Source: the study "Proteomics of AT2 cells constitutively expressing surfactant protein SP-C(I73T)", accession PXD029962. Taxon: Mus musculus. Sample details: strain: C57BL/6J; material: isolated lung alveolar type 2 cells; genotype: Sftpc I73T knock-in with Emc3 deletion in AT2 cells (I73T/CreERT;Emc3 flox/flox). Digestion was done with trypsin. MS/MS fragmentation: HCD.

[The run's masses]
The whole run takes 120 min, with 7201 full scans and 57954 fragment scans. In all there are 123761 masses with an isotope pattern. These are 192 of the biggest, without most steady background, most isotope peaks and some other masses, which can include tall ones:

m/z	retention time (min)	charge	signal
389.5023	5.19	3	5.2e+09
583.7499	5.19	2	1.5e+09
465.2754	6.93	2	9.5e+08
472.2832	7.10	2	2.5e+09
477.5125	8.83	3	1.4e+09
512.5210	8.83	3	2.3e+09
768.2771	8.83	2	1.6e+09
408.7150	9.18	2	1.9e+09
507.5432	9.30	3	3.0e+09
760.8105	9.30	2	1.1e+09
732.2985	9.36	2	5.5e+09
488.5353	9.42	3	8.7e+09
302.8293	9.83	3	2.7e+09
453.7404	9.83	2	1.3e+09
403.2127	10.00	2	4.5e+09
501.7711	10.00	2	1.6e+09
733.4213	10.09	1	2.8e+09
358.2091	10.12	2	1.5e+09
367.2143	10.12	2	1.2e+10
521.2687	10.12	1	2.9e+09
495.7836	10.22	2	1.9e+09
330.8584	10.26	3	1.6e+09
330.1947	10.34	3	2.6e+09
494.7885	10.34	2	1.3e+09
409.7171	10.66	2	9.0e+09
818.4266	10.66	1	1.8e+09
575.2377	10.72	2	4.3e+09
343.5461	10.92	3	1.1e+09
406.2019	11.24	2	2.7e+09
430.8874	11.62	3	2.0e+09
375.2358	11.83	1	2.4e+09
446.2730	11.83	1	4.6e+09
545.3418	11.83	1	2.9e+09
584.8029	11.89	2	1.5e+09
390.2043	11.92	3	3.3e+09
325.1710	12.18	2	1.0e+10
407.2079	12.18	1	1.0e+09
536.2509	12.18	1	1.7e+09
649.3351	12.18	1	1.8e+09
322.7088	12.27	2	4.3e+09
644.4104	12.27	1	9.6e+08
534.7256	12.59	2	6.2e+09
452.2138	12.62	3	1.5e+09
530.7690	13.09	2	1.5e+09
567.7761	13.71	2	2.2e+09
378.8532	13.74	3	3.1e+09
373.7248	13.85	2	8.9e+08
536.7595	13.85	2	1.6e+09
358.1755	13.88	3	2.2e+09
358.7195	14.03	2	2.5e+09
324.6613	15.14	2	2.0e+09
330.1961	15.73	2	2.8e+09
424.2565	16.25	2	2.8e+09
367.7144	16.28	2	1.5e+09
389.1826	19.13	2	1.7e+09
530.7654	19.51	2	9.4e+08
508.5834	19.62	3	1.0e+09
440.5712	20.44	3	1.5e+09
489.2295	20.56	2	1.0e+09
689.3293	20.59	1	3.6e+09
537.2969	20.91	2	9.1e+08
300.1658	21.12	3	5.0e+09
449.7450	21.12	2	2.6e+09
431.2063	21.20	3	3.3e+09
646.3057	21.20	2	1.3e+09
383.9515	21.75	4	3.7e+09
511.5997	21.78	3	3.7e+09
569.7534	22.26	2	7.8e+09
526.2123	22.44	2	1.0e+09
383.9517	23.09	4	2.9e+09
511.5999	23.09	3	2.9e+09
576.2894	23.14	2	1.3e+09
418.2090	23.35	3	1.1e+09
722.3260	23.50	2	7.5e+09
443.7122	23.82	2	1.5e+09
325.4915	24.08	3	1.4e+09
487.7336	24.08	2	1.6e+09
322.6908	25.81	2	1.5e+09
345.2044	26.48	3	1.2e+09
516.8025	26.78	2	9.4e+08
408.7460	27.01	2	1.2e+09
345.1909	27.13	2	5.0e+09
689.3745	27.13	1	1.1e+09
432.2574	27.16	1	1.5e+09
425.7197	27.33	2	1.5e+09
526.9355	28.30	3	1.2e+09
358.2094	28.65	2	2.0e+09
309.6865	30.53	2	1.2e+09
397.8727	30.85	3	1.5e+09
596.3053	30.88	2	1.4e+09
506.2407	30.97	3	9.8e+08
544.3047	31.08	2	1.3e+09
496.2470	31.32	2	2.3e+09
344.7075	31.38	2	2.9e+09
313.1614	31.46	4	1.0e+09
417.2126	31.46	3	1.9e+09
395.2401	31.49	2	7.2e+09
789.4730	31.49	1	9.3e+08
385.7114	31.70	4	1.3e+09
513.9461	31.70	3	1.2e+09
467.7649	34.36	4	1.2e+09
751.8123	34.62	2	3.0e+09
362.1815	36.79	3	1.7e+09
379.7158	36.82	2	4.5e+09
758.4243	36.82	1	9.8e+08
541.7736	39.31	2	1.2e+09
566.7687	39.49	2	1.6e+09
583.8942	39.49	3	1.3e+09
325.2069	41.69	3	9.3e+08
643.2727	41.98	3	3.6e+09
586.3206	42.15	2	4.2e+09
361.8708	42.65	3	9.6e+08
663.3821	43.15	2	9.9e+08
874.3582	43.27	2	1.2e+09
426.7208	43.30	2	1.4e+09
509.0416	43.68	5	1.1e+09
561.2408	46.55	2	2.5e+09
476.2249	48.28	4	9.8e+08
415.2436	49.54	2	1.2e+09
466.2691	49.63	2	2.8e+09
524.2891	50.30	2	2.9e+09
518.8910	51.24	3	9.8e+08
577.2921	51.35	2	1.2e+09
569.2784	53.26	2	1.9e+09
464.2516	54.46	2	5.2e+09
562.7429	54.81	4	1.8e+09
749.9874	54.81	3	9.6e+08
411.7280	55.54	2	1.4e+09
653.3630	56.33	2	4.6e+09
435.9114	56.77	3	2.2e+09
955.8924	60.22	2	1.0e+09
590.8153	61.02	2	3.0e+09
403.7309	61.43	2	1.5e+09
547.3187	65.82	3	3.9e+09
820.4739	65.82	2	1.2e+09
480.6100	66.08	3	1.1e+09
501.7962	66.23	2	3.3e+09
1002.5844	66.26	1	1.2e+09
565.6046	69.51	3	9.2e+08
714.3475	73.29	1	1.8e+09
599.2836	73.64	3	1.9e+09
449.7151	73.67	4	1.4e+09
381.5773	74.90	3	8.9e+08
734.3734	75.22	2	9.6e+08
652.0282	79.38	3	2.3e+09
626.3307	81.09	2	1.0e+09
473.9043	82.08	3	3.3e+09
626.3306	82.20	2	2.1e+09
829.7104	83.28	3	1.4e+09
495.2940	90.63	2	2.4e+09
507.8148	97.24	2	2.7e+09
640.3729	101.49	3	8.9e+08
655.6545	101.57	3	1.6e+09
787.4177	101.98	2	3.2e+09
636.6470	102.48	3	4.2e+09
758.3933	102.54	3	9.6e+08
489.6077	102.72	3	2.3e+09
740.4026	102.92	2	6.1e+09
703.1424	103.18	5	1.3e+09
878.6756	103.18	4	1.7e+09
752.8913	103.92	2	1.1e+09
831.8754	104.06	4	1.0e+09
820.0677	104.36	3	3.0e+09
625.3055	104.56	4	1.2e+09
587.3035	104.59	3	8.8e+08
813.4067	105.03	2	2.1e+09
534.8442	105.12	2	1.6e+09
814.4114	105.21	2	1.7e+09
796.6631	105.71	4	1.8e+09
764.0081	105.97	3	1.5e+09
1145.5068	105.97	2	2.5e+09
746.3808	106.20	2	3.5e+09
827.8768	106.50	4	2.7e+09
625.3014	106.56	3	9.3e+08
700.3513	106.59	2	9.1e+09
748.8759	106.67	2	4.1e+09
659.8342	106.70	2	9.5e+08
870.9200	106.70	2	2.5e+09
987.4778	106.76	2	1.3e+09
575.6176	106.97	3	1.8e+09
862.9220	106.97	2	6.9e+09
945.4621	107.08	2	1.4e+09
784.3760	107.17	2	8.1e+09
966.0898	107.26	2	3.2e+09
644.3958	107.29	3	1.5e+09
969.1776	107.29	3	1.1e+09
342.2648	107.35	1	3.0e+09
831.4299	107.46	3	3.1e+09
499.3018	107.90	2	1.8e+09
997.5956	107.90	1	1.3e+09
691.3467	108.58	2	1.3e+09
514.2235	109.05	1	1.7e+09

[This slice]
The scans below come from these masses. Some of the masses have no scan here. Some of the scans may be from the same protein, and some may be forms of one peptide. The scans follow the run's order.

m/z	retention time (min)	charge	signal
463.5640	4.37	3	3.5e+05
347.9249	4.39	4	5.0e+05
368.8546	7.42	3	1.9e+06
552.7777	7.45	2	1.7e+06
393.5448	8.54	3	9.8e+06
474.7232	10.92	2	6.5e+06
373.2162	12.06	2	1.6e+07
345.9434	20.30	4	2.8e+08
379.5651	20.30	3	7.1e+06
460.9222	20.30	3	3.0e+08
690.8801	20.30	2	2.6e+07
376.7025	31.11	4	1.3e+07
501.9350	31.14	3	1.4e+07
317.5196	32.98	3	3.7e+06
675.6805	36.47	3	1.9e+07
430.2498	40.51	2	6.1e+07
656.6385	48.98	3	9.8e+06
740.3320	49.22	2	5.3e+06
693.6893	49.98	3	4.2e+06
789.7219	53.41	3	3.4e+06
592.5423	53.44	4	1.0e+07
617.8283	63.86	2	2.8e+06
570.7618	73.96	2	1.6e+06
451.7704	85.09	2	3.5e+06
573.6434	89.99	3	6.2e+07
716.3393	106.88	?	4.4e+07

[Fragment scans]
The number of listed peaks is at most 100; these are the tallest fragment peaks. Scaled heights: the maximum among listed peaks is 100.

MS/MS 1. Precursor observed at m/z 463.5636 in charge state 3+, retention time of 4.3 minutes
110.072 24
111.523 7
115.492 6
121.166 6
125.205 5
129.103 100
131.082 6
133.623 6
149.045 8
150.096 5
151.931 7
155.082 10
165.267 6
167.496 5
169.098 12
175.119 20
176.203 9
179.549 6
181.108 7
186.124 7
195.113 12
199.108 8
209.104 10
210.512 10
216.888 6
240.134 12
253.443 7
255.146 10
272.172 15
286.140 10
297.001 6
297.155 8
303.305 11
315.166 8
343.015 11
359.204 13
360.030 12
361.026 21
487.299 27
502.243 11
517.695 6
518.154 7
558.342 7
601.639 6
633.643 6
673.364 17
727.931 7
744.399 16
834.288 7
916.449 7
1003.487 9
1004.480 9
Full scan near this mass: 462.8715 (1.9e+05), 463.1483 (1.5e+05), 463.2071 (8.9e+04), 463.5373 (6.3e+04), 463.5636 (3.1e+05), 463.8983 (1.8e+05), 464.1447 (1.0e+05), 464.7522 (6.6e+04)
Peaks accounted for: 175.119: y1 +R | 272.172: y2 +P | 359.204: y3 +S | 487.299: y4 +K | 673.364: y6 +GE | 744.399: y7 +A | 916.449: y9 +GD | 1003.487: y10 +S | 502.243: y10^2 | 186.124: b2 +GK | 315.166: b3 +E | 255.146: y2-NH3 | 169.098: b2-NH3 | 297.155: b3-H2O
Top hit: GKEASGDAGEKSPR
Estimated probability: 99%
Protein: Nucleolar RNA helicase 2 (Ddx21, Q9JIK5)

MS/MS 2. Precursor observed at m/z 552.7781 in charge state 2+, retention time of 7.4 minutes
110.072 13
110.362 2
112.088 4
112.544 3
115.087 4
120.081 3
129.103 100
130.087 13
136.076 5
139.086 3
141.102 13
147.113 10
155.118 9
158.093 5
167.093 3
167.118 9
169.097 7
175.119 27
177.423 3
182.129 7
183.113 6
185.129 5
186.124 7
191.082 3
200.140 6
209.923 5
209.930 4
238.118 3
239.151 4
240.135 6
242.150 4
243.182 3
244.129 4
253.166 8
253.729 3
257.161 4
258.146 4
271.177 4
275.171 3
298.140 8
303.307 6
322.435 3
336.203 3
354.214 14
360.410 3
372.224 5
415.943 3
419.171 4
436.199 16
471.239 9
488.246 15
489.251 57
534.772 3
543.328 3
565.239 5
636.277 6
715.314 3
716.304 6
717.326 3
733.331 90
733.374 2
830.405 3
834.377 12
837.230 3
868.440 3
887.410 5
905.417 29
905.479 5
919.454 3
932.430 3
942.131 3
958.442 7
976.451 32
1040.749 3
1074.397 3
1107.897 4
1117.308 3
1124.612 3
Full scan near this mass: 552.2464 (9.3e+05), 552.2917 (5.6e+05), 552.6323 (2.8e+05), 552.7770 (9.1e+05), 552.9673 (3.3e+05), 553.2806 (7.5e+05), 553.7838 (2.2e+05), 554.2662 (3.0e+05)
Peaks accounted for: 175.119: y1 +R | 436.199: y3 +TC(cam) | 565.239: y4 +E | 636.277: y5 +A | 733.331: y6 +P | 834.377: y7 +T | 905.417: y8 +A | 976.451: y9 +A | 200.140: b2 +KA | 271.177: b3 +A | 372.224: b4 +T | 158.093: y1-NH3 | 419.171: y3-NH3 | 715.314: y6-H2O | 716.304: y6-NH3 | 887.410: y8-H2O | 958.442: y9-H2O | 182.129: b2-H2O | 183.113: b2-NH3 | 253.166: b3-H2O | 354.214: b4-H2O | 243.182: a3 | 141.102: int PA-CO | 169.097: int PA | 244.129: int AAT | 298.140: int PAE | 112.088: immonium R-NH3
Top hit: KAATPAETC(cam)R
Estimated probability: 99%
Protein: Leucine-rich repeat flightless-interacting protein 1 (Lrrfip1, Q3UZ39)

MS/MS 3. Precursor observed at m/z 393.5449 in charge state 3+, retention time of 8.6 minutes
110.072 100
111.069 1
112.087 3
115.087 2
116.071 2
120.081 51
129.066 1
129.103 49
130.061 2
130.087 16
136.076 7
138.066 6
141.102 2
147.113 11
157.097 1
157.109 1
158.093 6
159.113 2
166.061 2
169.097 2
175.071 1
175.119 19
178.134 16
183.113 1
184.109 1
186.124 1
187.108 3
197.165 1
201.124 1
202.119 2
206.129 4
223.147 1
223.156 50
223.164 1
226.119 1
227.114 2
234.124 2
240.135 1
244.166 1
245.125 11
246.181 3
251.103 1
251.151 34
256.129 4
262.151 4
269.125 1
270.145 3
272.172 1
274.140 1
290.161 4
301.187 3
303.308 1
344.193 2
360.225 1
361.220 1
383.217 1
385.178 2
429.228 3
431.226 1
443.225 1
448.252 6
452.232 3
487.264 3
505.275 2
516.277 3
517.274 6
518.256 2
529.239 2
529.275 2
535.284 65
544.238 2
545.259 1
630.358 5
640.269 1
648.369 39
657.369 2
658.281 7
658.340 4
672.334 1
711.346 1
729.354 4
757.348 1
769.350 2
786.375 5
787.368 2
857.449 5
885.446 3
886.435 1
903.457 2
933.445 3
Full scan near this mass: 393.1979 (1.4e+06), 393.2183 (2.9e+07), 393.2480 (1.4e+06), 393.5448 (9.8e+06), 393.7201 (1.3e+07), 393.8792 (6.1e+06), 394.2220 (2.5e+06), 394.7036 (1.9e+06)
Peaks accounted for: 147.113: y1 +K | 246.181: y2 +V | 360.225: y3 +N | 903.457: y7 | 452.232: y7^2 | 516.277: y8^2 +K | 933.445: b7 | 129.103: y1-H2O | 130.087: y1-NH3 | 885.446: y7-H2O | 886.435: y7-NH3 | 443.225: y7-H2O^2 | 112.087: immonium R-NH3 | 120.081: immonium F
Top hit: FKEREENVK
Estimated probability: 99%
Protein: Cullin-associated NEDD8-dissociated protein 1 (Cand1, Q6ZQ38) (or a close relative)
Probable co-eluting peptide: HLSSVSR, 2+, precursor 393.22. Ions: 175.119: y1 | 251.151: b2 | 262.151: y2 | 361.220: y3 | 448.252: y4 | 535.284: y5 | 648.369: y6

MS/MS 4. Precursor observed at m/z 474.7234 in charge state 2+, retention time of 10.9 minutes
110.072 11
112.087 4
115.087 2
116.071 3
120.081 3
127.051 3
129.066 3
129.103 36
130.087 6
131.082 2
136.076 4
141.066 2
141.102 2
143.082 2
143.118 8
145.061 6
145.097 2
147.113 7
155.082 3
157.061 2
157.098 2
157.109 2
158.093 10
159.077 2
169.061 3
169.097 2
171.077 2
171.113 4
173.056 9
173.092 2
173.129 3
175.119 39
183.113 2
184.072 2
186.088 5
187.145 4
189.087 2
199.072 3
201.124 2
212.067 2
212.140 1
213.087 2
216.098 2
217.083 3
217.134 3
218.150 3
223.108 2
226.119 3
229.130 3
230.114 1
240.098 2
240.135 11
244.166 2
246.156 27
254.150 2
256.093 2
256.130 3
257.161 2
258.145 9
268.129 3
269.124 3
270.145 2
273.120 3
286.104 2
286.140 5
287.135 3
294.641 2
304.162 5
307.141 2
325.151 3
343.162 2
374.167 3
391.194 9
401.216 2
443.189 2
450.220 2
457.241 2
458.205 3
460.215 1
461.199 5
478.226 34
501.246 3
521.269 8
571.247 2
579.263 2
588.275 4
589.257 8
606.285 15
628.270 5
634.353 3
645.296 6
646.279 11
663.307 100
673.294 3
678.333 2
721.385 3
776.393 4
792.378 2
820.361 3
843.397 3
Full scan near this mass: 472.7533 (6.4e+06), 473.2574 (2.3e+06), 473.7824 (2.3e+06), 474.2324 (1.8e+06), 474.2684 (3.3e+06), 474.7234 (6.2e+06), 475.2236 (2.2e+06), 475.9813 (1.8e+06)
Peaks accounted for: 175.119: y1 +R | 304.162: y2 +E | 391.194: y3 +S | 478.226: y4 +S | 606.285: y5 +Q | 663.307: y6 +G | 776.393: y7 +L | 173.056: b2 +DG | 286.140: b3 +L | 343.162: b4 +G | 157.109: y1-H2O | 158.093: y1-NH3 | 287.135: y2-NH3 | 374.167: y3-NH3 | 460.215: y4-H2O | 461.199: y4-NH3 | 588.275: y5-H2O | 589.257: y5-NH3 | 294.641: y5-H2O^2 | 646.279: y6-NH3 | 268.129: b3-H2O | 325.151: b4-H2O | 145.061: a2 | 258.145: a3 | 143.118: int GL-CO | 171.113: int GL | 186.088: int GQ | 189.087: int SE-CO | 199.072: int SE-H2O | 216.098: int QS | 217.083: int SE | 273.120: int GQS | 112.087: immonium R-NH3
Top hit: DGLGQSSER
Estimated probability: 99%
Protein: Leucine-rich repeat flightless-interacting protein 1 (Lrrfip1, Q3UZ39)

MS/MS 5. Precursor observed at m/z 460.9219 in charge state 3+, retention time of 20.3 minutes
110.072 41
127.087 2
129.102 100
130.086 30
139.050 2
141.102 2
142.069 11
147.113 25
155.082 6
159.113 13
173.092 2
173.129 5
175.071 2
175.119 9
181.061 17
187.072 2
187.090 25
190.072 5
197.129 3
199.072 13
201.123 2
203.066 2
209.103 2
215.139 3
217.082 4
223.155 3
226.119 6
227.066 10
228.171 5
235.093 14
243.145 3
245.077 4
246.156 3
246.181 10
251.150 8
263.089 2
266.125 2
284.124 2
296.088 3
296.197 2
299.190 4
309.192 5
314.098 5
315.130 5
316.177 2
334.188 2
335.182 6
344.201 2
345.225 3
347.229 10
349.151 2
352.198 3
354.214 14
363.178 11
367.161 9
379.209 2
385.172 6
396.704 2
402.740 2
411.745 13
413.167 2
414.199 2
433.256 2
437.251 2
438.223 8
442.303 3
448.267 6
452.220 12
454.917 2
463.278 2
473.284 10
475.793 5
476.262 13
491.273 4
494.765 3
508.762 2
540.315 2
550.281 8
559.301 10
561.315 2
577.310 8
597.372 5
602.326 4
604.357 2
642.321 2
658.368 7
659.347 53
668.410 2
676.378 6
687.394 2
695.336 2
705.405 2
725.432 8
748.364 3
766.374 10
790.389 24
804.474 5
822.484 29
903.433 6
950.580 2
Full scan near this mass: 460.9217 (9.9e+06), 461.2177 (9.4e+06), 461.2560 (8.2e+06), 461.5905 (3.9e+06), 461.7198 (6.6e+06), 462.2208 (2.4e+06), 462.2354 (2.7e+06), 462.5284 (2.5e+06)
Peaks accounted for: 147.113: y1 +K | 246.181: y2 +V | 347.229: y3 +T | 597.372: y5 +HL | 299.190: y5^2 | 668.410: y6 +A | 725.432: y7 +G | 822.484: y8 +P | 411.745: y8^2 | 950.580: y9 +K | 475.793: y9^2 | 245.077: b2 +ED | 129.102: y1-H2O | 130.086: y1-NH3 | 228.171: y2-H2O | 442.303: y4-H2O | 354.214: y7-H2O^2 | 804.474: y8-H2O | 402.740: y8-H2O^2 | 227.066: b2-H2O | 314.098: b3-H2O | 413.167: b4-H2O | 695.336: b7-H2O | 766.374: b8-H2O | 903.433: b9-H2O | 452.220: b9-H2O^2 | 508.762: b10-H2O^2 | 217.082: a2 | 454.917: prec-H2O^3 | 226.119: int PGA | 266.125: int GAH | 334.188: int HLT-H2O | 352.198: int HLT | 363.178: int PGAH | 379.209: int GAHL | 476.262: int PGAHL | 577.310: int PGAHLT | 110.072: immonium H
Top hit: EDSVKPGAHLTVK
Estimated probability: 99%
Protein: Heterogeneous nuclear ribonucleoprotein A3 (Hnrnpa3, Q8BG05)

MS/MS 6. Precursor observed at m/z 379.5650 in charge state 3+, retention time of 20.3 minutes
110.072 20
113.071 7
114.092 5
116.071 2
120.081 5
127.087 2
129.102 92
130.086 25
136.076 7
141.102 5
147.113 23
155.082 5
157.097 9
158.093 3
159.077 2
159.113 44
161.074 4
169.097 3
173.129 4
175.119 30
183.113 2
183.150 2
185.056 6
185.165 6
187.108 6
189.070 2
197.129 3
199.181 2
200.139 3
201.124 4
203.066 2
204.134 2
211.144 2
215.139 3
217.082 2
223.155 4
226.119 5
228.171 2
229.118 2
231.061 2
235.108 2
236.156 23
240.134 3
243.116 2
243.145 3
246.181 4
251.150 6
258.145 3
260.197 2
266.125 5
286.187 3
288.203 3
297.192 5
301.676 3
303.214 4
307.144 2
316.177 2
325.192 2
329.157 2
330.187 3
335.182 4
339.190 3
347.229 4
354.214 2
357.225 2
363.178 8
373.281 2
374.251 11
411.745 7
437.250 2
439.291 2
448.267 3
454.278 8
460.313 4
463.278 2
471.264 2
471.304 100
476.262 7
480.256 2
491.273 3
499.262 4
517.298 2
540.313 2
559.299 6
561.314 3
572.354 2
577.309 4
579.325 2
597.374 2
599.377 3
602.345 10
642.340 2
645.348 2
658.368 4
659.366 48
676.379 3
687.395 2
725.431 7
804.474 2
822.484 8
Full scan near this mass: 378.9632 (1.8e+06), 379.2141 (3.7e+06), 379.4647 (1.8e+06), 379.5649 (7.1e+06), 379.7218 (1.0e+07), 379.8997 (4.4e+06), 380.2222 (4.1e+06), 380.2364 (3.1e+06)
Relative to scan 5, this peptide measures about 244.07 Da lighter. The two peak together, so the shorter may have broken off the longer in the ion source. The peaks in common include that scan's y1, y2, y3, y5, y7, y8 and y8^2.
Peaks accounted for: 147.113: y1 +K | 246.181: y2 +V | 347.229: y3 +T | 460.313: y4 +L | 597.374: y5 +H | 725.431: y7 +GA | 822.484: y8 +P | 411.745: y8^2 | 187.108: b2 +SV | 540.313: b6 | 339.190: b7^2 +H | 129.102: y1-H2O | 130.086: y1-NH3 | 228.171: y2-H2O | 354.214: y7-H2O^2 | 804.474: y8-H2O | 169.097: b2-H2O | 297.192: b3-H2O | 659.366: b7-H2O | 330.187: b7-H2O^2 | 437.250: b9-H2O^2 | 159.113: a2 | 226.119: int PGA | 266.125: int GAH | 363.178: int PGAH | 476.262: int PGAHL | 577.309: int PGAHLT | 110.072: immonium H
Top hit: SVKPGAHLTVK
Estimated probability: 99%
Protein: Heterogeneous nuclear ribonucleoprotein A3 (Hnrnpa3, Q8BG05)

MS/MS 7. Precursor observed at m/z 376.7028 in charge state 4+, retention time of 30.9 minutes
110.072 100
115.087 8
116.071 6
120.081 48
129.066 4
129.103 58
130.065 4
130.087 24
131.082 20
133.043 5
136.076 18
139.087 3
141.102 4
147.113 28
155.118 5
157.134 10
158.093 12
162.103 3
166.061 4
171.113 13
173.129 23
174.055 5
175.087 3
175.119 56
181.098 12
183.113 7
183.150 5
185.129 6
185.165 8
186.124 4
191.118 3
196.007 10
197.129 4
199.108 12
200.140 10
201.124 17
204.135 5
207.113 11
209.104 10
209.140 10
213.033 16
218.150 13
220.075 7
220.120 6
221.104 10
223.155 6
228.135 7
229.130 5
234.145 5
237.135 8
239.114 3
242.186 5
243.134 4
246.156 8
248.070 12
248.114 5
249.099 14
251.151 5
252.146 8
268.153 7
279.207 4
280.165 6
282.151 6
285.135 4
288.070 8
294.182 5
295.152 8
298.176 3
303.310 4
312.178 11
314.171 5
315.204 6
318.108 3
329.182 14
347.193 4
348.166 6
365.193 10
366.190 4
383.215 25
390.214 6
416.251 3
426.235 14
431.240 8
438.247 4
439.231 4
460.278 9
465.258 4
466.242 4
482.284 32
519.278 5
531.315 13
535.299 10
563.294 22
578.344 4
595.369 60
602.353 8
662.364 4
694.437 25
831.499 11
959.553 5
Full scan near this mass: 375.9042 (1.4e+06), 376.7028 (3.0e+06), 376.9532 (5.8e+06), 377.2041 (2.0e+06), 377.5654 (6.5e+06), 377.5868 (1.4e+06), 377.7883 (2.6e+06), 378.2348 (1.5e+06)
Peaks accounted for: 175.119: y1 +R | 312.178: y2 +H | 383.215: y3 +A | 482.284: y4 +V | 595.369: y5 +L | 694.437: y6 +V | 831.499: y7 +H | 416.251: y7^2 | 959.553: y8 +Q | 248.070: b2 +SC(cam) | 158.093: y1-NH3 | 295.152: y2-NH3 | 366.190: y3-NH3 | 465.258: y4-NH3 | 578.344: y5-NH3 | 220.075: a2 | 280.165: int PTV-H2O | 298.176: int PTV | 329.182: int TVQ | 365.193: int VQH | 426.235: int PTVQ | 466.242: int TVQH | 563.294: int PTVQH | 662.364: int PTVQHV | 110.072: immonium H | 133.043: immonium C(cam)
Top hit: SC(cam)PTVQHVLVAHR
Estimated probability: 99%
Protein: Acetyl-coenzyme A synthetase 2-like, mitochondrial (Acss1, Q99NB1)

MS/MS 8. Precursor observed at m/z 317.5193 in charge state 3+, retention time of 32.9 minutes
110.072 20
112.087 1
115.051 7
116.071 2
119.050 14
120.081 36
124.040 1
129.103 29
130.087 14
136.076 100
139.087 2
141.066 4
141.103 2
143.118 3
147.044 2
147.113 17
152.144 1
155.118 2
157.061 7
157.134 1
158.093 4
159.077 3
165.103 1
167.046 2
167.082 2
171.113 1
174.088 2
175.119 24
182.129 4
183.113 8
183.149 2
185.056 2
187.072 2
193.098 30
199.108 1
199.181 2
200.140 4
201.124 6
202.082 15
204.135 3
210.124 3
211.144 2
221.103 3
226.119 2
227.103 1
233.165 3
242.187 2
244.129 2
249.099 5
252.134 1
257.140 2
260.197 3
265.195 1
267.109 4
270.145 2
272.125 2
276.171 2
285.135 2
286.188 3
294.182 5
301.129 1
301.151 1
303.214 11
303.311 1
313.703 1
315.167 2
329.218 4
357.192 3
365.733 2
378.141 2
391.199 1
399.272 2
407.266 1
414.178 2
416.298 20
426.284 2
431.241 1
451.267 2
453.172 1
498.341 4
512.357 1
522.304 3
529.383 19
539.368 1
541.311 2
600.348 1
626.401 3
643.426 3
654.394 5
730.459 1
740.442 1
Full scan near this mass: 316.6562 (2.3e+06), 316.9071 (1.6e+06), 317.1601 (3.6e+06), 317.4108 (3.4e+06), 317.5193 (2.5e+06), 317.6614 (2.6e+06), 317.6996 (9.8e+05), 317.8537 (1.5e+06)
Peaks accounted for: 175.119: y1 +R | 303.214: y2 +K | 416.298: y3 +L | 529.383: y4 +L | 265.195: y4^2 | 643.426: y5 +N | 730.459: y6 +S | 365.733: y6^2 | 158.093: y1-NH3 | 286.188: y2-NH3 | 399.272: y3-NH3 | 200.140: y3-NH3^2 | 512.357: y4-NH3 | 626.401: y5-NH3 | 313.703: y5-NH3^2 | 193.098: a2 | 174.088: int SN-CO | 202.082: int SN | 242.187: int LK | 315.167: int SNL | 112.087: immonium R-NH3 | 136.076: immonium Y
Top hit: GYSNLLKR
Estimated probability: 99%
Protein: Probable ATP-dependent RNA helicase DDX5 (Ddx5, Q61656)

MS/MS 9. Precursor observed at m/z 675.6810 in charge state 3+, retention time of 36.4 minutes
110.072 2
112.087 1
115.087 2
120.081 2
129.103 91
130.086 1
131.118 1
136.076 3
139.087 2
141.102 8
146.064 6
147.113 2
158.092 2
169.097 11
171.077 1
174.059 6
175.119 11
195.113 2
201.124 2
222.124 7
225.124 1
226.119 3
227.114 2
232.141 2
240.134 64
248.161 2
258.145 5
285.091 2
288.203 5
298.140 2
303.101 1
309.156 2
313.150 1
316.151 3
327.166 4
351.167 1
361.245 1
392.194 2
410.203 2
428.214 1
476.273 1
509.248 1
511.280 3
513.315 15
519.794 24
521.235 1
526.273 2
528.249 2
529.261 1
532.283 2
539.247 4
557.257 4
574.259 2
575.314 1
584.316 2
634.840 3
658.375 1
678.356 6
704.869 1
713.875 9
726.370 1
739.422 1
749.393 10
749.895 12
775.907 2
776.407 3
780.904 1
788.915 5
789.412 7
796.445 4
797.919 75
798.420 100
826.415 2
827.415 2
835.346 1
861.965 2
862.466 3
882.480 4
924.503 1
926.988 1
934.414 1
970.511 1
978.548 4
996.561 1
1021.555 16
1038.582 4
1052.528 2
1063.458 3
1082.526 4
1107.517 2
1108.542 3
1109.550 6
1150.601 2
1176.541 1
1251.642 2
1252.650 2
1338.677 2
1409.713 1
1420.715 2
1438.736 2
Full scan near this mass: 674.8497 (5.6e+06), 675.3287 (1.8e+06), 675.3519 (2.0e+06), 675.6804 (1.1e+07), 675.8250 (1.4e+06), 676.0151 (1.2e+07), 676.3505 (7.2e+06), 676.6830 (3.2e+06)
Peaks accounted for: 175.119: y1 +R | 232.141: y2 +G | 513.315: y5 +PAL | 1038.582: y10 | 519.794: y10^2 | 584.316: y11^2 +E | 634.840: y12^2 +T | 678.356: y13^2 +S | 713.875: y14^2 +A | 749.393: y15^2 +A | 797.919: y16^2 +P | 532.283: y16^3 | 861.965: y17^2 +K | 174.059: b1 +(ac)-M | 303.101: b2 +E | 528.249: b4 +KP | 158.092: y1-NH3 | 739.422: y7-NH3 | 796.445: y8-NH3 | 924.503: y9-NH3 | 1021.555: y10-NH3 | 511.280: y10-NH3^2 | 1150.601: y11-NH3 | 575.314: y11-H2O^2 | 1251.642: y12-NH3 | 1338.677: y13-NH3 | 1409.713: y14-NH3 | 704.869: y14-H2O^2 | 788.915: y16-H2O^2 | 789.412: y16-NH3^2 | 285.091: b2-H2O | 146.064: a1 | 240.134: int PAA | 327.166: int PAAS | 428.214: int PAAST | 526.273: int PQGSR | 557.257: int PAASTE | 112.087: immonium R-NH3 | 749.895: y15^2 M+1 | 798.420: y16^2 M+1 | 862.466: y17^2 M+1 | 1252.650: y12-NH3 M+1
Top hit: (ac)-MEKPAASTEPQGSRPALGR
Estimated probability: 99%
Protein: START domain-containing protein 10 (Stard10, Q9JMD3)

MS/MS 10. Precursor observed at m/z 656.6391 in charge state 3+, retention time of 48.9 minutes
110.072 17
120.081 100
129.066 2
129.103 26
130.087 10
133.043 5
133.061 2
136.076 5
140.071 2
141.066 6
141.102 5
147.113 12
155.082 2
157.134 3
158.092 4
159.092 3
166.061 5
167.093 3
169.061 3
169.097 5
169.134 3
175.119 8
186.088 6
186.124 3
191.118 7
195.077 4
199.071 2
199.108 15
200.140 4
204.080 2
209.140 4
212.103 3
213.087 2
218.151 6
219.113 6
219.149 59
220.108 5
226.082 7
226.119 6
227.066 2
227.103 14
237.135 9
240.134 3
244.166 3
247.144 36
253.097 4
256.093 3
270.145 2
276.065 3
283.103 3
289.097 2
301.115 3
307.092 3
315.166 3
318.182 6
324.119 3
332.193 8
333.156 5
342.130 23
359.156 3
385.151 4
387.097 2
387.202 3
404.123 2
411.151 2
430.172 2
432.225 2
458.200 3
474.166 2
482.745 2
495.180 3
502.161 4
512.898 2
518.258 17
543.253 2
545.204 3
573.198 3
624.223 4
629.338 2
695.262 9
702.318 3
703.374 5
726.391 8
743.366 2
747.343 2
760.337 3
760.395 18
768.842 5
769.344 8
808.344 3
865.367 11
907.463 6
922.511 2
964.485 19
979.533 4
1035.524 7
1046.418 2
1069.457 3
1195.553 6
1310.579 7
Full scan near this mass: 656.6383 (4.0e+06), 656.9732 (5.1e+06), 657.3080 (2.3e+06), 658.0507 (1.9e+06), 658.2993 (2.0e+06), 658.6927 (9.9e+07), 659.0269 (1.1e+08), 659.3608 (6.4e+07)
Peaks accounted for: 147.113: y1 +K | 218.151: y2 +A | 332.193: y3 +N | 518.258: y5 +GE | 703.374: y6 +K(cam) | 760.395: y7 +G | 907.463: y8 +F | 964.485: y9 +G | 482.745: y9^2 | 1035.524: y10 +A | 1195.553: y11 +C(cam) | 1310.579: y12 +D | 768.842: y14^2 +PE | 247.144: b2 +VF | 318.182: b3 +A | 432.225: b4 +N | 129.103: y1-H2O | 130.087: y1-NH3 | 200.140: y2-H2O | 315.166: y3-NH3 | 743.366: y7-NH3 | 219.149: a2 | 129.066: int AG | 158.092: int AN-CO | 186.088: int AN | 191.118: int FA-CO | 199.108: int PE-CO | 212.103: int NP | 219.113: int FA | 227.103: int PE | 276.065: int DC(cam) | 283.103: int GEN-H2O | 289.097: int C(cam)AG | 301.115: int GEN | 324.119: int PED-H2O | 333.156: int FAN | 342.130: int PED | 404.123: int DC(cam)AG | 502.161: int PEDC(cam) | 573.198: int PEDC(cam)A | 120.081: immonium F | 133.043: immonium C(cam) | 769.344: y14^2 M+1
Top hit: VFANPEDC(cam)AGFGK(cam)GENAK
Estimated probability: 75%
Protein: Microsomal glutathione S-transferase 1 (Mgst1, Q91VS7), if the peptide is right

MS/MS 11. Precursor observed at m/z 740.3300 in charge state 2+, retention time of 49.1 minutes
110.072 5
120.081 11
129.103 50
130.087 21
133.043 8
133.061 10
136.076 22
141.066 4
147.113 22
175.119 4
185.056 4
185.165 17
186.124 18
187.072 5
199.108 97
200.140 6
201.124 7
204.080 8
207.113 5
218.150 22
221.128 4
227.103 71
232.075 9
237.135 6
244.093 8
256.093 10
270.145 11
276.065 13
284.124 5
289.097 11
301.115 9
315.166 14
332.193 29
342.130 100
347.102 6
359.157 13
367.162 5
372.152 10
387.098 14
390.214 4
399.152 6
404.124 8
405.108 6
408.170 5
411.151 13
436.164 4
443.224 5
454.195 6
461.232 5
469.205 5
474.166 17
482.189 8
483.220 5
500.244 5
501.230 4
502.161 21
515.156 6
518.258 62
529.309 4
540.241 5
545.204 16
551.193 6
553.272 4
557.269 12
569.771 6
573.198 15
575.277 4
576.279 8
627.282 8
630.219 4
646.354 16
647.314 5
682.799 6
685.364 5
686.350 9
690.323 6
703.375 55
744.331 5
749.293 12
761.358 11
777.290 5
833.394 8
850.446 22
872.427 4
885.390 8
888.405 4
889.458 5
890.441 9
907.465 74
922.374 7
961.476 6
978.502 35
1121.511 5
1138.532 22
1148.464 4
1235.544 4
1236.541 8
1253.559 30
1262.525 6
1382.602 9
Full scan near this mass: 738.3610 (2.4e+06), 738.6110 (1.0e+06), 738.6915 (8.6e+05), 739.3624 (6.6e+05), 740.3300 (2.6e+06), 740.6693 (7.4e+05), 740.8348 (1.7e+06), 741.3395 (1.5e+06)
Peaks accounted for: 147.113: y1 +K | 218.150: y2 +A | 332.193: y3 +N | 461.232: y4 +E | 518.258: y5 +G | 646.354: y6 +K | 703.375: y7 +G | 850.446: y8 +F | 907.465: y9 +G | 978.502: y10 +A | 1138.532: y11 +C(cam) | 569.771: y11^2 | 1253.559: y12 +D | 627.282: y12^2 | 1382.602: y13 +E | 227.103: b2 +PE | 342.130: b3 +D | 502.161: b4 +C(cam) | 573.198: b5 +A | 630.219: b6 +G | 777.290: b7 +F | 1148.464: b11 | 129.103: y1-H2O | 130.087: y1-NH3 | 200.140: y2-H2O | 201.124: y2-NH3 | 315.166: y3-NH3 | 443.224: y4-H2O | 500.244: y5-H2O | 501.230: y5-NH3 | 685.364: y7-H2O | 686.350: y7-NH3 | 889.458: y9-H2O | 890.441: y9-NH3 | 961.476: y10-NH3 | 1121.511: y11-NH3 | 1235.544: y12-H2O | 1236.541: y12-NH3 | 682.799: y13-H2O^2 | 199.108: a2 | 474.166: a4 | 545.204: a5 | 749.293: a7 | 186.124: int GK | 187.072: int GE | 204.080: int C(cam)A-CO | 232.075: int C(cam)A | 244.093: int EN | 276.065: int DC(cam) | 289.097: int C(cam)AG | 301.115: int GEN | 347.102: int DC(cam)A | 372.152: int GENA | 387.098: int EDC(cam)-H2O | 390.214: int GFGK | 404.124: int DC(cam)AG | 405.108: int EDC(cam) | 436.164: int C(cam)AGF | 120.081: immonium F | 133.043: immonium C(cam)
Top hit: PEDC(cam)AGFGKGENAK
Estimated probability: 99%
Protein: Microsomal glutathione S-transferase 1 (Mgst1, Q91VS7)

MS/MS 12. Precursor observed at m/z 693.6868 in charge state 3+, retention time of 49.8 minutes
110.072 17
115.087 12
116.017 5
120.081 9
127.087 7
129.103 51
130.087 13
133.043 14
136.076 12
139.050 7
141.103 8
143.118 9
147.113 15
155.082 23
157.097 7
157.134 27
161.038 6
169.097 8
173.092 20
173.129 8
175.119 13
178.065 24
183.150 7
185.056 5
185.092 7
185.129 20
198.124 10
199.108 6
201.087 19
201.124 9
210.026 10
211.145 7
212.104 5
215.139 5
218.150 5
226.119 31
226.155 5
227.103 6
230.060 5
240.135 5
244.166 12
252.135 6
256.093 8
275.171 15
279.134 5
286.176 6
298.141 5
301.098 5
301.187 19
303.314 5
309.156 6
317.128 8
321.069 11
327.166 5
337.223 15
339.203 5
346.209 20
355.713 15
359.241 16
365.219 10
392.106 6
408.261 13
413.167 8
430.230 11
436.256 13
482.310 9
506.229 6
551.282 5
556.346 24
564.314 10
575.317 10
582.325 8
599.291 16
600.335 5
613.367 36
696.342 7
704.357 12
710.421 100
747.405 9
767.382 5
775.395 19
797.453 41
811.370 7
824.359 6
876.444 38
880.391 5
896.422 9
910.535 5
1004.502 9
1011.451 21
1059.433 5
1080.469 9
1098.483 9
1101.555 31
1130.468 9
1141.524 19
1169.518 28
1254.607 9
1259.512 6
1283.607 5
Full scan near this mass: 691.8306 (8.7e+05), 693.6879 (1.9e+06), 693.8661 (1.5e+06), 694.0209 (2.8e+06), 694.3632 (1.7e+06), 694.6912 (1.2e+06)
Peaks accounted for: 147.113: y1 +K | 218.150: y2 +A | 275.171: y3 +G | 346.209: y4 +A | 556.346: y6 +PL | 613.367: y7 +G | 710.421: y8 +P | 355.713: y8^2 | 797.453: y9 +S | 910.535: y10 +L | 1004.502: y20^2 | 201.087: b2 +AE | 599.291: b5 +NQR | 696.342: b6 +P | 767.382: b7 +A | 896.422: b8 +E | 1011.451: b9 +D | 506.229: b9^2 | 1098.483: b10 +S | 1169.518: b11 +A | 129.103: y1-H2O | 130.087: y1-NH3 | 201.124: y2-NH3 | 1080.469: b10-H2O | 173.092: a2 | 1141.524: a11 | 252.135: int PGP | 298.141: int PAE | 339.203: int GPLA | 365.219: int PGPL | 413.167: int PAED | 436.256: int PGPLA
Top hit: AENQRPAEDSALSPGPLAGAK
Estimated probability: 99%
Protein: Leucine-rich repeat flightless-interacting protein 1 (Lrrfip1, Q3UZ39)

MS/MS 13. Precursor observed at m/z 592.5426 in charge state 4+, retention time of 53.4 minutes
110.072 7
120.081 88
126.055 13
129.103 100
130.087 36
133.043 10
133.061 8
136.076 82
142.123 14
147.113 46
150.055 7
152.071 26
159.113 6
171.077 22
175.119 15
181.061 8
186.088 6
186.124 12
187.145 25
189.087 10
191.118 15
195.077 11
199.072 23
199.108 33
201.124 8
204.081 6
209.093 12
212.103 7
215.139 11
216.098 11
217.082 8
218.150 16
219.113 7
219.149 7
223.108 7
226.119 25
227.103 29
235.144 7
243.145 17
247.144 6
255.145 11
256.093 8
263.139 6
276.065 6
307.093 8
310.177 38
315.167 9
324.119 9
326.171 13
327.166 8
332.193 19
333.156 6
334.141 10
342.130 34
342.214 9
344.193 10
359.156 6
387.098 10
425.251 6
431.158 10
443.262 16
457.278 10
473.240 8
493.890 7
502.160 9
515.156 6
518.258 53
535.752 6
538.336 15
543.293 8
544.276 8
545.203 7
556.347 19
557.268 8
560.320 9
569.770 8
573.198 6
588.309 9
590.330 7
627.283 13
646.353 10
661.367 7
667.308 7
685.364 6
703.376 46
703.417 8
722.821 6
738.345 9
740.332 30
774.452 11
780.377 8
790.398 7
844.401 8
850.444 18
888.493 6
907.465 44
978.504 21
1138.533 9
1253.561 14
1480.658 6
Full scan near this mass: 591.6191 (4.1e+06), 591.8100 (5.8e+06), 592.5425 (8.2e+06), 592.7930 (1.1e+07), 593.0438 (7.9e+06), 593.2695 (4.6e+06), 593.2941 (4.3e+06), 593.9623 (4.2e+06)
Relative to scan 11, this peptide measures about 887.50 Da heavier. Recurring here: that scan's y7, y8, y9, y10, y11, y11^2, y12 and y12^2.
Peaks accounted for: 147.113: y1 +K | 218.150: y2 +A | 332.193: y3 +N | 518.258: y5 +GE | 646.353: y6 +K | 703.376: y7 +G | 850.444: y8 +F | 907.465: y9 +G | 978.504: y10 +A | 1138.533: y11 +C(cam) | 569.770: y11^2 | 1253.561: y12 +D | 627.283: y12^2 | 740.332: y14^2 +PE | 493.890: y14^3 | 215.139: b2 +IT | 457.278: b4 +NK | 556.347: b5 +V | 703.417: b6 +F | 774.452: b7 +A | 888.493: b8 +N | 129.103: y1-H2O | 130.087: y1-NH3 | 201.124: y2-NH3 | 315.167: y3-NH3 | 685.364: y7-H2O | 538.336: b5-H2O | 187.145: a2 | 243.145: int GKG | 324.119: int PED-H2O | 333.156: int FAN | 342.130: int PED | 342.214: int NKV | 344.193: int TNK | 443.262: int TNKV | 502.160: int PEDC(cam) | 573.198: int PEDC(cam)A | 120.081: immonium F | 133.043: immonium C(cam)
Top hit: ITNKVFANPEDC(cam)AGFGKGENAK
Estimated probability: 99%
Protein: Microsomal glutathione S-transferase 1 (Mgst1, Q91VS7)

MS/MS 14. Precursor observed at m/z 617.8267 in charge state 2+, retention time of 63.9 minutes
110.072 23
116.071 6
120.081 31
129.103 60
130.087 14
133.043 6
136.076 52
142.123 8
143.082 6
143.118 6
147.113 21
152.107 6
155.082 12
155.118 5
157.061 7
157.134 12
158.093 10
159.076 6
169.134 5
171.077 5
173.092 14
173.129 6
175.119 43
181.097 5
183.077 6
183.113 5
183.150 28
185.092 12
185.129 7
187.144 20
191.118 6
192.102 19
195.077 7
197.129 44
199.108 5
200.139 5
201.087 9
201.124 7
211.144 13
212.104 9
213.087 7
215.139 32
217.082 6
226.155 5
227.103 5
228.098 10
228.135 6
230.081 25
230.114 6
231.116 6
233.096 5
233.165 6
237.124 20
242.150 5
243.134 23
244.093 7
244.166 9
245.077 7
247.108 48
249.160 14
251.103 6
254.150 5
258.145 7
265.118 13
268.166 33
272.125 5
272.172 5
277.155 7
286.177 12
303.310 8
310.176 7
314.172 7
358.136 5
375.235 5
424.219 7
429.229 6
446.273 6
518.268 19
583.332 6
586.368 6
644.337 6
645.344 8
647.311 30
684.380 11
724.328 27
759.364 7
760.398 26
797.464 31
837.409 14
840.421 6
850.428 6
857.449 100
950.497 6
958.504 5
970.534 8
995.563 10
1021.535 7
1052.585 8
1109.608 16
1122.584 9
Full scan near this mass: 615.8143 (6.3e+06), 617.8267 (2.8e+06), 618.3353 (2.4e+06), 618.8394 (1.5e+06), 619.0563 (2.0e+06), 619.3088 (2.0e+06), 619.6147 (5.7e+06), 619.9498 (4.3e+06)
Peaks accounted for: 175.119: y1 +R | 518.268: y4 +TQN | 647.311: y5 +E | 760.398: y6 +L | 857.449: y7 +P | 429.229: y7^2 | 970.534: y8 +L | 265.118: b2 +YT | 158.093: y1-NH3 | 840.421: y7-NH3 | 247.108: b2-H2O | 237.124: a2 | 136.076: immonium Y
Top hit: YTLPLETQNR
Estimated probability: 99%
Protein: TOM1-like protein 1 (Tom1l1, Q923U0)

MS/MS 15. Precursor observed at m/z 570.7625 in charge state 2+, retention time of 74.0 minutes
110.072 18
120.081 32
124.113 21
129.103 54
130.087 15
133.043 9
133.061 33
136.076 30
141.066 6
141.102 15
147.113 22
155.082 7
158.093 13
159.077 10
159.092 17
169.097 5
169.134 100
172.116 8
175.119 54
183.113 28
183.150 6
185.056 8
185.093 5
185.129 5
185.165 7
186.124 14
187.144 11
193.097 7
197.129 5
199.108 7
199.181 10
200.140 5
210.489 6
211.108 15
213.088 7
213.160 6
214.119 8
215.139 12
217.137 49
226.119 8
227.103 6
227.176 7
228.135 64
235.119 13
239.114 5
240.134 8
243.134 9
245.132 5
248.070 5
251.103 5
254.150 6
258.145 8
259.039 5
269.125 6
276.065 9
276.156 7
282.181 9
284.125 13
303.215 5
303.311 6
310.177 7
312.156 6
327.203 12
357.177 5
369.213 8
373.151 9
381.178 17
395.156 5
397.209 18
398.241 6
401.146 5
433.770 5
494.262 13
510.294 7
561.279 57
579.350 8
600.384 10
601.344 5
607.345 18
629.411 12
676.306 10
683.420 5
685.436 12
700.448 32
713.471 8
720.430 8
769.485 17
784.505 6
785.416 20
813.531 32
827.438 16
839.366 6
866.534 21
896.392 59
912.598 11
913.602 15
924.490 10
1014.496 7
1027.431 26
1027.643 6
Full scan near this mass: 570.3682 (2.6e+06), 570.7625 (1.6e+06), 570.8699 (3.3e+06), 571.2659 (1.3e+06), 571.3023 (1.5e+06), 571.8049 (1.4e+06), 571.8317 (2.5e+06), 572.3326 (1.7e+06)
Peaks accounted for: 175.119: y1 +R | 561.279: y4 +WAE | 676.306: y5 +D | 839.366: y6 +Y | 896.392: y7 +G | 1027.431: y8 +M | 245.132: b2 +IM | 158.093: y1-NH3 | 217.137: a2 | 373.151: int DWA | 136.076: immonium Y | 159.092: immonium W
Top hit: IMGYDWAER
Estimated probability: 99%
Protein: Probable arginine--tRNA ligase, mitochondrial (Rars2, Q3U186)

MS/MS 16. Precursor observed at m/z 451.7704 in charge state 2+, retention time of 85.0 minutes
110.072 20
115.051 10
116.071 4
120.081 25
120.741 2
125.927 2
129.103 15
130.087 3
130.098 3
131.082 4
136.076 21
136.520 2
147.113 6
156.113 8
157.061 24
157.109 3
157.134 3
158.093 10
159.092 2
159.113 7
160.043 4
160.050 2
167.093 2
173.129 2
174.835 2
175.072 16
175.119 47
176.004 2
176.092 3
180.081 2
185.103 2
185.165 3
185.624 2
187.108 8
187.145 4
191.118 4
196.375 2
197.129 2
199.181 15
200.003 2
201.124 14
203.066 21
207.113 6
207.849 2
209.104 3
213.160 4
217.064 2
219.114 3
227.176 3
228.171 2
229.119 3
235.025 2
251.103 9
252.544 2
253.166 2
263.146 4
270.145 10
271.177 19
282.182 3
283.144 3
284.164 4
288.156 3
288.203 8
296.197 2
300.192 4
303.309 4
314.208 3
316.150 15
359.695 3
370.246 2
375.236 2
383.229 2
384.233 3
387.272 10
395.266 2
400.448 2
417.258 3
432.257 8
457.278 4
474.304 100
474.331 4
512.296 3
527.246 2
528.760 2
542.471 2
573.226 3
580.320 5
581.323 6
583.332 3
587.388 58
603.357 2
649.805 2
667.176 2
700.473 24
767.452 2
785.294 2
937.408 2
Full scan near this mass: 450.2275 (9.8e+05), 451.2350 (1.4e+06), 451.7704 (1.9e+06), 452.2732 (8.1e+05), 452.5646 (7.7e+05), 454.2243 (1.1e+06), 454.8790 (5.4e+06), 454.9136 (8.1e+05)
Peaks accounted for: 175.119: y1 +R | 288.203: y2 +L | 387.272: y3 +V | 474.304: y4 +S | 587.388: y5 +I | 700.473: y6 +L | 203.066: b2 +SD | 316.150: b3 +L | 157.109: y1-H2O | 158.093: y1-NH3 | 271.177: y2-NH3 | 370.246: y3-NH3 | 457.278: y4-NH3 | 175.072: a2 | 288.156: a3 | 159.113: int SV-CO | 173.129: int IS-CO | 185.165: int VL-CO | 187.108: int SV | 199.181: int LI-CO | 201.124: int IS | 213.160: int VL | 227.176: int LI | 229.119: int DL | 282.182: int ISV-H2O | 296.197: int LIS-H2O | 300.192: int ISV | 314.208: int LIS
Top hit: SDLISVLR
Estimated probability: 99%
Protein: Probable ATP-dependent RNA helicase DDX5 (Ddx5, Q61656) (or a close relative)

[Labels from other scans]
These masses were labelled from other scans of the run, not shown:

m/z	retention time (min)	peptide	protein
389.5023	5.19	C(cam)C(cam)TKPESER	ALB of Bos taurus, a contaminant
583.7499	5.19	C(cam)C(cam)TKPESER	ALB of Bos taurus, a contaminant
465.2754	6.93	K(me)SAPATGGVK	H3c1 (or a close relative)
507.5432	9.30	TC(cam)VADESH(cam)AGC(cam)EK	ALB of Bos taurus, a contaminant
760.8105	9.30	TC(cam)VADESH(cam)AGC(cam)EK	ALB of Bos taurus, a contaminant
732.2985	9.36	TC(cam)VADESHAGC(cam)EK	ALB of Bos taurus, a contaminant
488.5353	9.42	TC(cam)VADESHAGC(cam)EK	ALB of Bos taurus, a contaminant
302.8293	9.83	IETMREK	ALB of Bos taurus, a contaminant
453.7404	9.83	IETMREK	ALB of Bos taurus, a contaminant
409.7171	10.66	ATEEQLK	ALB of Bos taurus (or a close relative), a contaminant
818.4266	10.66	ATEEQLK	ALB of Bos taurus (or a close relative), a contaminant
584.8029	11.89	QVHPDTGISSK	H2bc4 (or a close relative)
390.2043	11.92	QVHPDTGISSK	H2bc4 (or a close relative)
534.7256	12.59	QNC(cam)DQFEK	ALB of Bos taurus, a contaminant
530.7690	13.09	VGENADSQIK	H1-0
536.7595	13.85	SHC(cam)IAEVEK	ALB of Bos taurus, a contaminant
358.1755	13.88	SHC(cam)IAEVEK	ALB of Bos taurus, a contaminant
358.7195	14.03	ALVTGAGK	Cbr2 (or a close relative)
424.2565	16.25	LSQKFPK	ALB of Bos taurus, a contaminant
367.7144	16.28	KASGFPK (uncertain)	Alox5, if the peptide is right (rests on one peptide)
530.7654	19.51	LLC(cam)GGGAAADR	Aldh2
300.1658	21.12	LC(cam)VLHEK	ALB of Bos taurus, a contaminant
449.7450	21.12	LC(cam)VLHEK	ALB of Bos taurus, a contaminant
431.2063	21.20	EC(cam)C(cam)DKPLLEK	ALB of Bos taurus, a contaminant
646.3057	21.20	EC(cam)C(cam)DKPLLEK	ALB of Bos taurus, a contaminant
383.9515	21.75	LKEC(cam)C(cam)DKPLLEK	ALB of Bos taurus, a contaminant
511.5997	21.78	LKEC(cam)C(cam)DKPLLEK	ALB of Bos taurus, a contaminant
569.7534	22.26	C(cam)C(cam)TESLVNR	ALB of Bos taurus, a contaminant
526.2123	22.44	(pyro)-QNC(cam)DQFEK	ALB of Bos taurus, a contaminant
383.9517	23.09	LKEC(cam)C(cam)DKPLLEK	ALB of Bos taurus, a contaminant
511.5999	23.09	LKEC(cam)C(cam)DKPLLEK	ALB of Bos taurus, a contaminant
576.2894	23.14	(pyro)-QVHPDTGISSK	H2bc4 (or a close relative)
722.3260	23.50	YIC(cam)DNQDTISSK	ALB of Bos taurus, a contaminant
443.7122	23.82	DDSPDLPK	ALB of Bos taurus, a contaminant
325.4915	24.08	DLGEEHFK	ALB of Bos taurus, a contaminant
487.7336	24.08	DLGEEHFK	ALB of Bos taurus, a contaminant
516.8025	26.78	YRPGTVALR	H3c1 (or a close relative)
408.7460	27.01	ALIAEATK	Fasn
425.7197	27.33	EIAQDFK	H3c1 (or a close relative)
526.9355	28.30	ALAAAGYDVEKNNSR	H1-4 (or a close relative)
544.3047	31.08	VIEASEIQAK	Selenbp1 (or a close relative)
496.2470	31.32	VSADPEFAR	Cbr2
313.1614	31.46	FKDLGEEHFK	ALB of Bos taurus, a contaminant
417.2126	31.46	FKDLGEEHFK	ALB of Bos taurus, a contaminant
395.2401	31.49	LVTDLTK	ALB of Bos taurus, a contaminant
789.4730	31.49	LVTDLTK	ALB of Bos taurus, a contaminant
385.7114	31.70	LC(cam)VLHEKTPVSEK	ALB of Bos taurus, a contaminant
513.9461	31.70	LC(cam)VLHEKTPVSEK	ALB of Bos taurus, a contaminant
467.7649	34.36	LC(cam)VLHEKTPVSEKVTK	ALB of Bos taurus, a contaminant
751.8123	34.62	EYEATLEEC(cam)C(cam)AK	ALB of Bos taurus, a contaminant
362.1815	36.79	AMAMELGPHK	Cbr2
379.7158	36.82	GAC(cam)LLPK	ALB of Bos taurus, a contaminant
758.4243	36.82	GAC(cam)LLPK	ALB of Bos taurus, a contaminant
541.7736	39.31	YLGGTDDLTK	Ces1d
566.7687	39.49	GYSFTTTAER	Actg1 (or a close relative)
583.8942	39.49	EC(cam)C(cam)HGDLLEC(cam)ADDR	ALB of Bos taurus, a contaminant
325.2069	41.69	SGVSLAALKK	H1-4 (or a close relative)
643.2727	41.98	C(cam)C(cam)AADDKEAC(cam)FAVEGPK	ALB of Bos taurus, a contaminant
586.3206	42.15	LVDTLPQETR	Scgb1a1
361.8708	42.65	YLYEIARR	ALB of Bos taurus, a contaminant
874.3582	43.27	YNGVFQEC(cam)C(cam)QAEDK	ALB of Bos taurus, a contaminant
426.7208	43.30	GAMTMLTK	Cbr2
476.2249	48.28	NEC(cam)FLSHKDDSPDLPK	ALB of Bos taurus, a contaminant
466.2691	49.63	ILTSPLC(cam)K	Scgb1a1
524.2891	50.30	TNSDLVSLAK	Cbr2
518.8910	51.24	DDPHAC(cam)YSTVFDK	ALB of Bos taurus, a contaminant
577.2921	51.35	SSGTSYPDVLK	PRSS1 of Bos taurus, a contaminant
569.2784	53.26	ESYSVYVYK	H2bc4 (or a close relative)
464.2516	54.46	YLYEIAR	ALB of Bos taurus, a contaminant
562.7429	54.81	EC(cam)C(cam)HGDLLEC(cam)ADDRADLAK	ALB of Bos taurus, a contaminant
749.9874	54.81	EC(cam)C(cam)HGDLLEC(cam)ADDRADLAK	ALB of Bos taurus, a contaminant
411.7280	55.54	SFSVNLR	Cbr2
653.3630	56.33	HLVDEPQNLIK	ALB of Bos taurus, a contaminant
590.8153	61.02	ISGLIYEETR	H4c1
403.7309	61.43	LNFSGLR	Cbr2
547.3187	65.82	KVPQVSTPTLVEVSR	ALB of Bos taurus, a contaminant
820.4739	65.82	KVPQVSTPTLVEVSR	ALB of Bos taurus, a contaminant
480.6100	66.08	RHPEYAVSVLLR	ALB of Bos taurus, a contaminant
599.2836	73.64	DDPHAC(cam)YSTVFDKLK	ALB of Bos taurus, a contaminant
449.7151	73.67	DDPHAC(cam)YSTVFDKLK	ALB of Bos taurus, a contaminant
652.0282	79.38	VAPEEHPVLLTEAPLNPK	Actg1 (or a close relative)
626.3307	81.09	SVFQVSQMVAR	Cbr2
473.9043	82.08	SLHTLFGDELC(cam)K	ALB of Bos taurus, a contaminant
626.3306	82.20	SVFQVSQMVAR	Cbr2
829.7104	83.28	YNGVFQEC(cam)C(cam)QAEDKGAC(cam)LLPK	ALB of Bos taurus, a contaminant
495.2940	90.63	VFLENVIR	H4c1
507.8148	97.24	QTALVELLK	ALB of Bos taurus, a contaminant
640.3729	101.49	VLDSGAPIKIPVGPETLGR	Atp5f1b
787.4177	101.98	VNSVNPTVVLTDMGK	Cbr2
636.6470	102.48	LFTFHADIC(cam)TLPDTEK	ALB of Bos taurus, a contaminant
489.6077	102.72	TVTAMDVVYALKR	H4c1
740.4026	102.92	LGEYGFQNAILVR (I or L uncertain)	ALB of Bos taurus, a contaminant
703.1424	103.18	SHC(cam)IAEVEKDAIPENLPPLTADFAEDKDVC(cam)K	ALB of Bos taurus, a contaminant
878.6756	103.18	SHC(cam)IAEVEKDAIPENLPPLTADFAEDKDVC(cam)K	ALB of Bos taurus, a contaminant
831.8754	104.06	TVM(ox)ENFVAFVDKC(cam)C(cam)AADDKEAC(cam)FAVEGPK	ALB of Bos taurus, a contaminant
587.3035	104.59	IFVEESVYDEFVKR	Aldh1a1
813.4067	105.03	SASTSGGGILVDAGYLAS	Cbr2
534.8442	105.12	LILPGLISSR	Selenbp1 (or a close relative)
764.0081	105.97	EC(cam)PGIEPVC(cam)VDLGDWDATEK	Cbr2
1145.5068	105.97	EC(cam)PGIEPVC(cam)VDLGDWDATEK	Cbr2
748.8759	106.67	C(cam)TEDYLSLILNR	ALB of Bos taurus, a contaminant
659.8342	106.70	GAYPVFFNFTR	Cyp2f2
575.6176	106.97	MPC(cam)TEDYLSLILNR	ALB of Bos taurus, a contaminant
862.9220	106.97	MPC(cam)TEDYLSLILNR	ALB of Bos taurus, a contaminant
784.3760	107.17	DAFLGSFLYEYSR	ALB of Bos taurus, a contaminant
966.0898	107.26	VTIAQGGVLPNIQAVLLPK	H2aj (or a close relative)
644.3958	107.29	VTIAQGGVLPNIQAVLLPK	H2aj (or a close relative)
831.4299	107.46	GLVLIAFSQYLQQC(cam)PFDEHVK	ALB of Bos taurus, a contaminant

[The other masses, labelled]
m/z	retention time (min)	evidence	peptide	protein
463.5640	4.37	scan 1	GKEASGDAGEKSPR	Ddx21
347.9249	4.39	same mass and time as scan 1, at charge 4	GKEASGDAGEKSPR	Ddx21
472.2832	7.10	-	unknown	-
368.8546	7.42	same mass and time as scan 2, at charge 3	KAATPAETC(cam)R	Lrrfip1
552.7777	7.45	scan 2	KAATPAETC(cam)R	Lrrfip1
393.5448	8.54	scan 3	FKEREENVK	Cand1 (or a close relative)
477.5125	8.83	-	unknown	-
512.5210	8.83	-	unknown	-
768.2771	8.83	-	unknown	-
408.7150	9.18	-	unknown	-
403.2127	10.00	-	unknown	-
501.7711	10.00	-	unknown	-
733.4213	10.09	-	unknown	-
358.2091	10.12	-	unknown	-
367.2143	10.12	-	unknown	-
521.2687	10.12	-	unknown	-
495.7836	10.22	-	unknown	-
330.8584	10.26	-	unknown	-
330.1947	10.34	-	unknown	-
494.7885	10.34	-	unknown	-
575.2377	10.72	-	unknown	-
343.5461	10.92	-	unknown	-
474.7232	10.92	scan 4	DGLGQSSER	Lrrfip1
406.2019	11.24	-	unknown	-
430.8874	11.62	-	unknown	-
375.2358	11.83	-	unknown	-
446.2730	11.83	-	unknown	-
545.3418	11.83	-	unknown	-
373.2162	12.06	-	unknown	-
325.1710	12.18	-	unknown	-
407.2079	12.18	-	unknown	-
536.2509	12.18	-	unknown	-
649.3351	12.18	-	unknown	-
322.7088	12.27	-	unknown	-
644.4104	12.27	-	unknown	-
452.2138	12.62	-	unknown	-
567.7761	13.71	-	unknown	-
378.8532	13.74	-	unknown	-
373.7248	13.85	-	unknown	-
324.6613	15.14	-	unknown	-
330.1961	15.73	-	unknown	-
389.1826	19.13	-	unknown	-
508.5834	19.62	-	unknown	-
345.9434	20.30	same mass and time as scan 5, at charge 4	EDSVKPGAHLTVK	Hnrnpa3
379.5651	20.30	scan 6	SVKPGAHLTVK	Hnrnpa3
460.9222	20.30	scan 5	EDSVKPGAHLTVK	Hnrnpa3
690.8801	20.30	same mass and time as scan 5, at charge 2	EDSVKPGAHLTVK	Hnrnpa3
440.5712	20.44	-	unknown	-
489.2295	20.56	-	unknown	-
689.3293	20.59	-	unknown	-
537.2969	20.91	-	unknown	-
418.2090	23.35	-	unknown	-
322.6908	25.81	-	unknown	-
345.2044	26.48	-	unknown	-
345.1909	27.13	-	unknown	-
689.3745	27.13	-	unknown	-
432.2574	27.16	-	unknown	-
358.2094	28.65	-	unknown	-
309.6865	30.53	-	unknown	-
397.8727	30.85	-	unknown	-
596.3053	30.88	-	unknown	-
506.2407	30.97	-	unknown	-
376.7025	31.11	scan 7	SC(cam)PTVQHVLVAHR	Acss1
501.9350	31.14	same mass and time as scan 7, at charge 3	SC(cam)PTVQHVLVAHR	Acss1
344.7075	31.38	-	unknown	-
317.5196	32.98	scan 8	GYSNLLKR	Ddx5
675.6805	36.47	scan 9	(ac)-MEKPAASTEPQGSRPALGR	Stard10
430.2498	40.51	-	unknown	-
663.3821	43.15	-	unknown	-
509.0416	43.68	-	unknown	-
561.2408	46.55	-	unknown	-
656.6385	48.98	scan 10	VFANPEDC(cam)AGFGK(cam)GENAK (uncertain)	Mgst1, if the peptide is right
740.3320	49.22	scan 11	PEDC(cam)AGFGKGENAK	Mgst1
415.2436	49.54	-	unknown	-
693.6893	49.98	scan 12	AENQRPAEDSALSPGPLAGAK	Lrrfip1
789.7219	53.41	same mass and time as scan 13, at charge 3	ITNKVFANPEDC(cam)AGFGKGENAK	Mgst1
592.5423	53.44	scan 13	ITNKVFANPEDC(cam)AGFGKGENAK	Mgst1
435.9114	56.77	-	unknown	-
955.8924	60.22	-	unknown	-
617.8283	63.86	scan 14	YTLPLETQNR	Tom1l1
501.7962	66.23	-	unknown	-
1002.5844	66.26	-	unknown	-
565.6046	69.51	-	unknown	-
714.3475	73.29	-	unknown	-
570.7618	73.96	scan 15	IMGYDWAER	Rars2
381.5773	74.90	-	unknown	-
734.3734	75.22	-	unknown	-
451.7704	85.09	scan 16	SDLISVLR	Ddx5 (or a close relative)
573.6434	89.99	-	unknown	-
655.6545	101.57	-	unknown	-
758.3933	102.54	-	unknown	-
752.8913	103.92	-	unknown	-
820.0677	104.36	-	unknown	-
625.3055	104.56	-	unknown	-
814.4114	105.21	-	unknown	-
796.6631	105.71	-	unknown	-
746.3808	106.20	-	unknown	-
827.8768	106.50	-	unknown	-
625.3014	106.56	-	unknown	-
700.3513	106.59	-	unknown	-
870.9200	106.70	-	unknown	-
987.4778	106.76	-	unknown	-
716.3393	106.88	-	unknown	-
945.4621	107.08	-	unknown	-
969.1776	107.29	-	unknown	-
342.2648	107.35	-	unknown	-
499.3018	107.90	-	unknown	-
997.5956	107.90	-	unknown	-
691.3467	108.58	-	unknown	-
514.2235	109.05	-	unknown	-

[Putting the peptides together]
- Scans 2, 4 and 12: 3 peptides of Leucine-rich repeat flightless-interacting protein 1 (Lrrfip1, Q3UZ39). These scans cover residues 290-310, 447-455 and 563-572 of its 729 residues.
- Scans 5 and 6: 2 peptides of Heterogeneous nuclear ribonucleoprotein A3 (Hnrnpa3, Q8BG05). These scans cover residues 114-126 of its 379 residues.
- Scans 8 and 16: 2 peptides of Probable ATP-dependent RNA helicase DDX5 (Ddx5, Q61656). These scans cover residues 454-461 and 517-524 of its 614 residues. 1 of the peptides could also come from a close relative.
- Scans 11 and 13: 2 peptides of Microsomal glutathione S-transferase 1 (Mgst1, Q91VS7). These scans cover residues 39-60 of its 155 residues. Scan 10 may belong here too.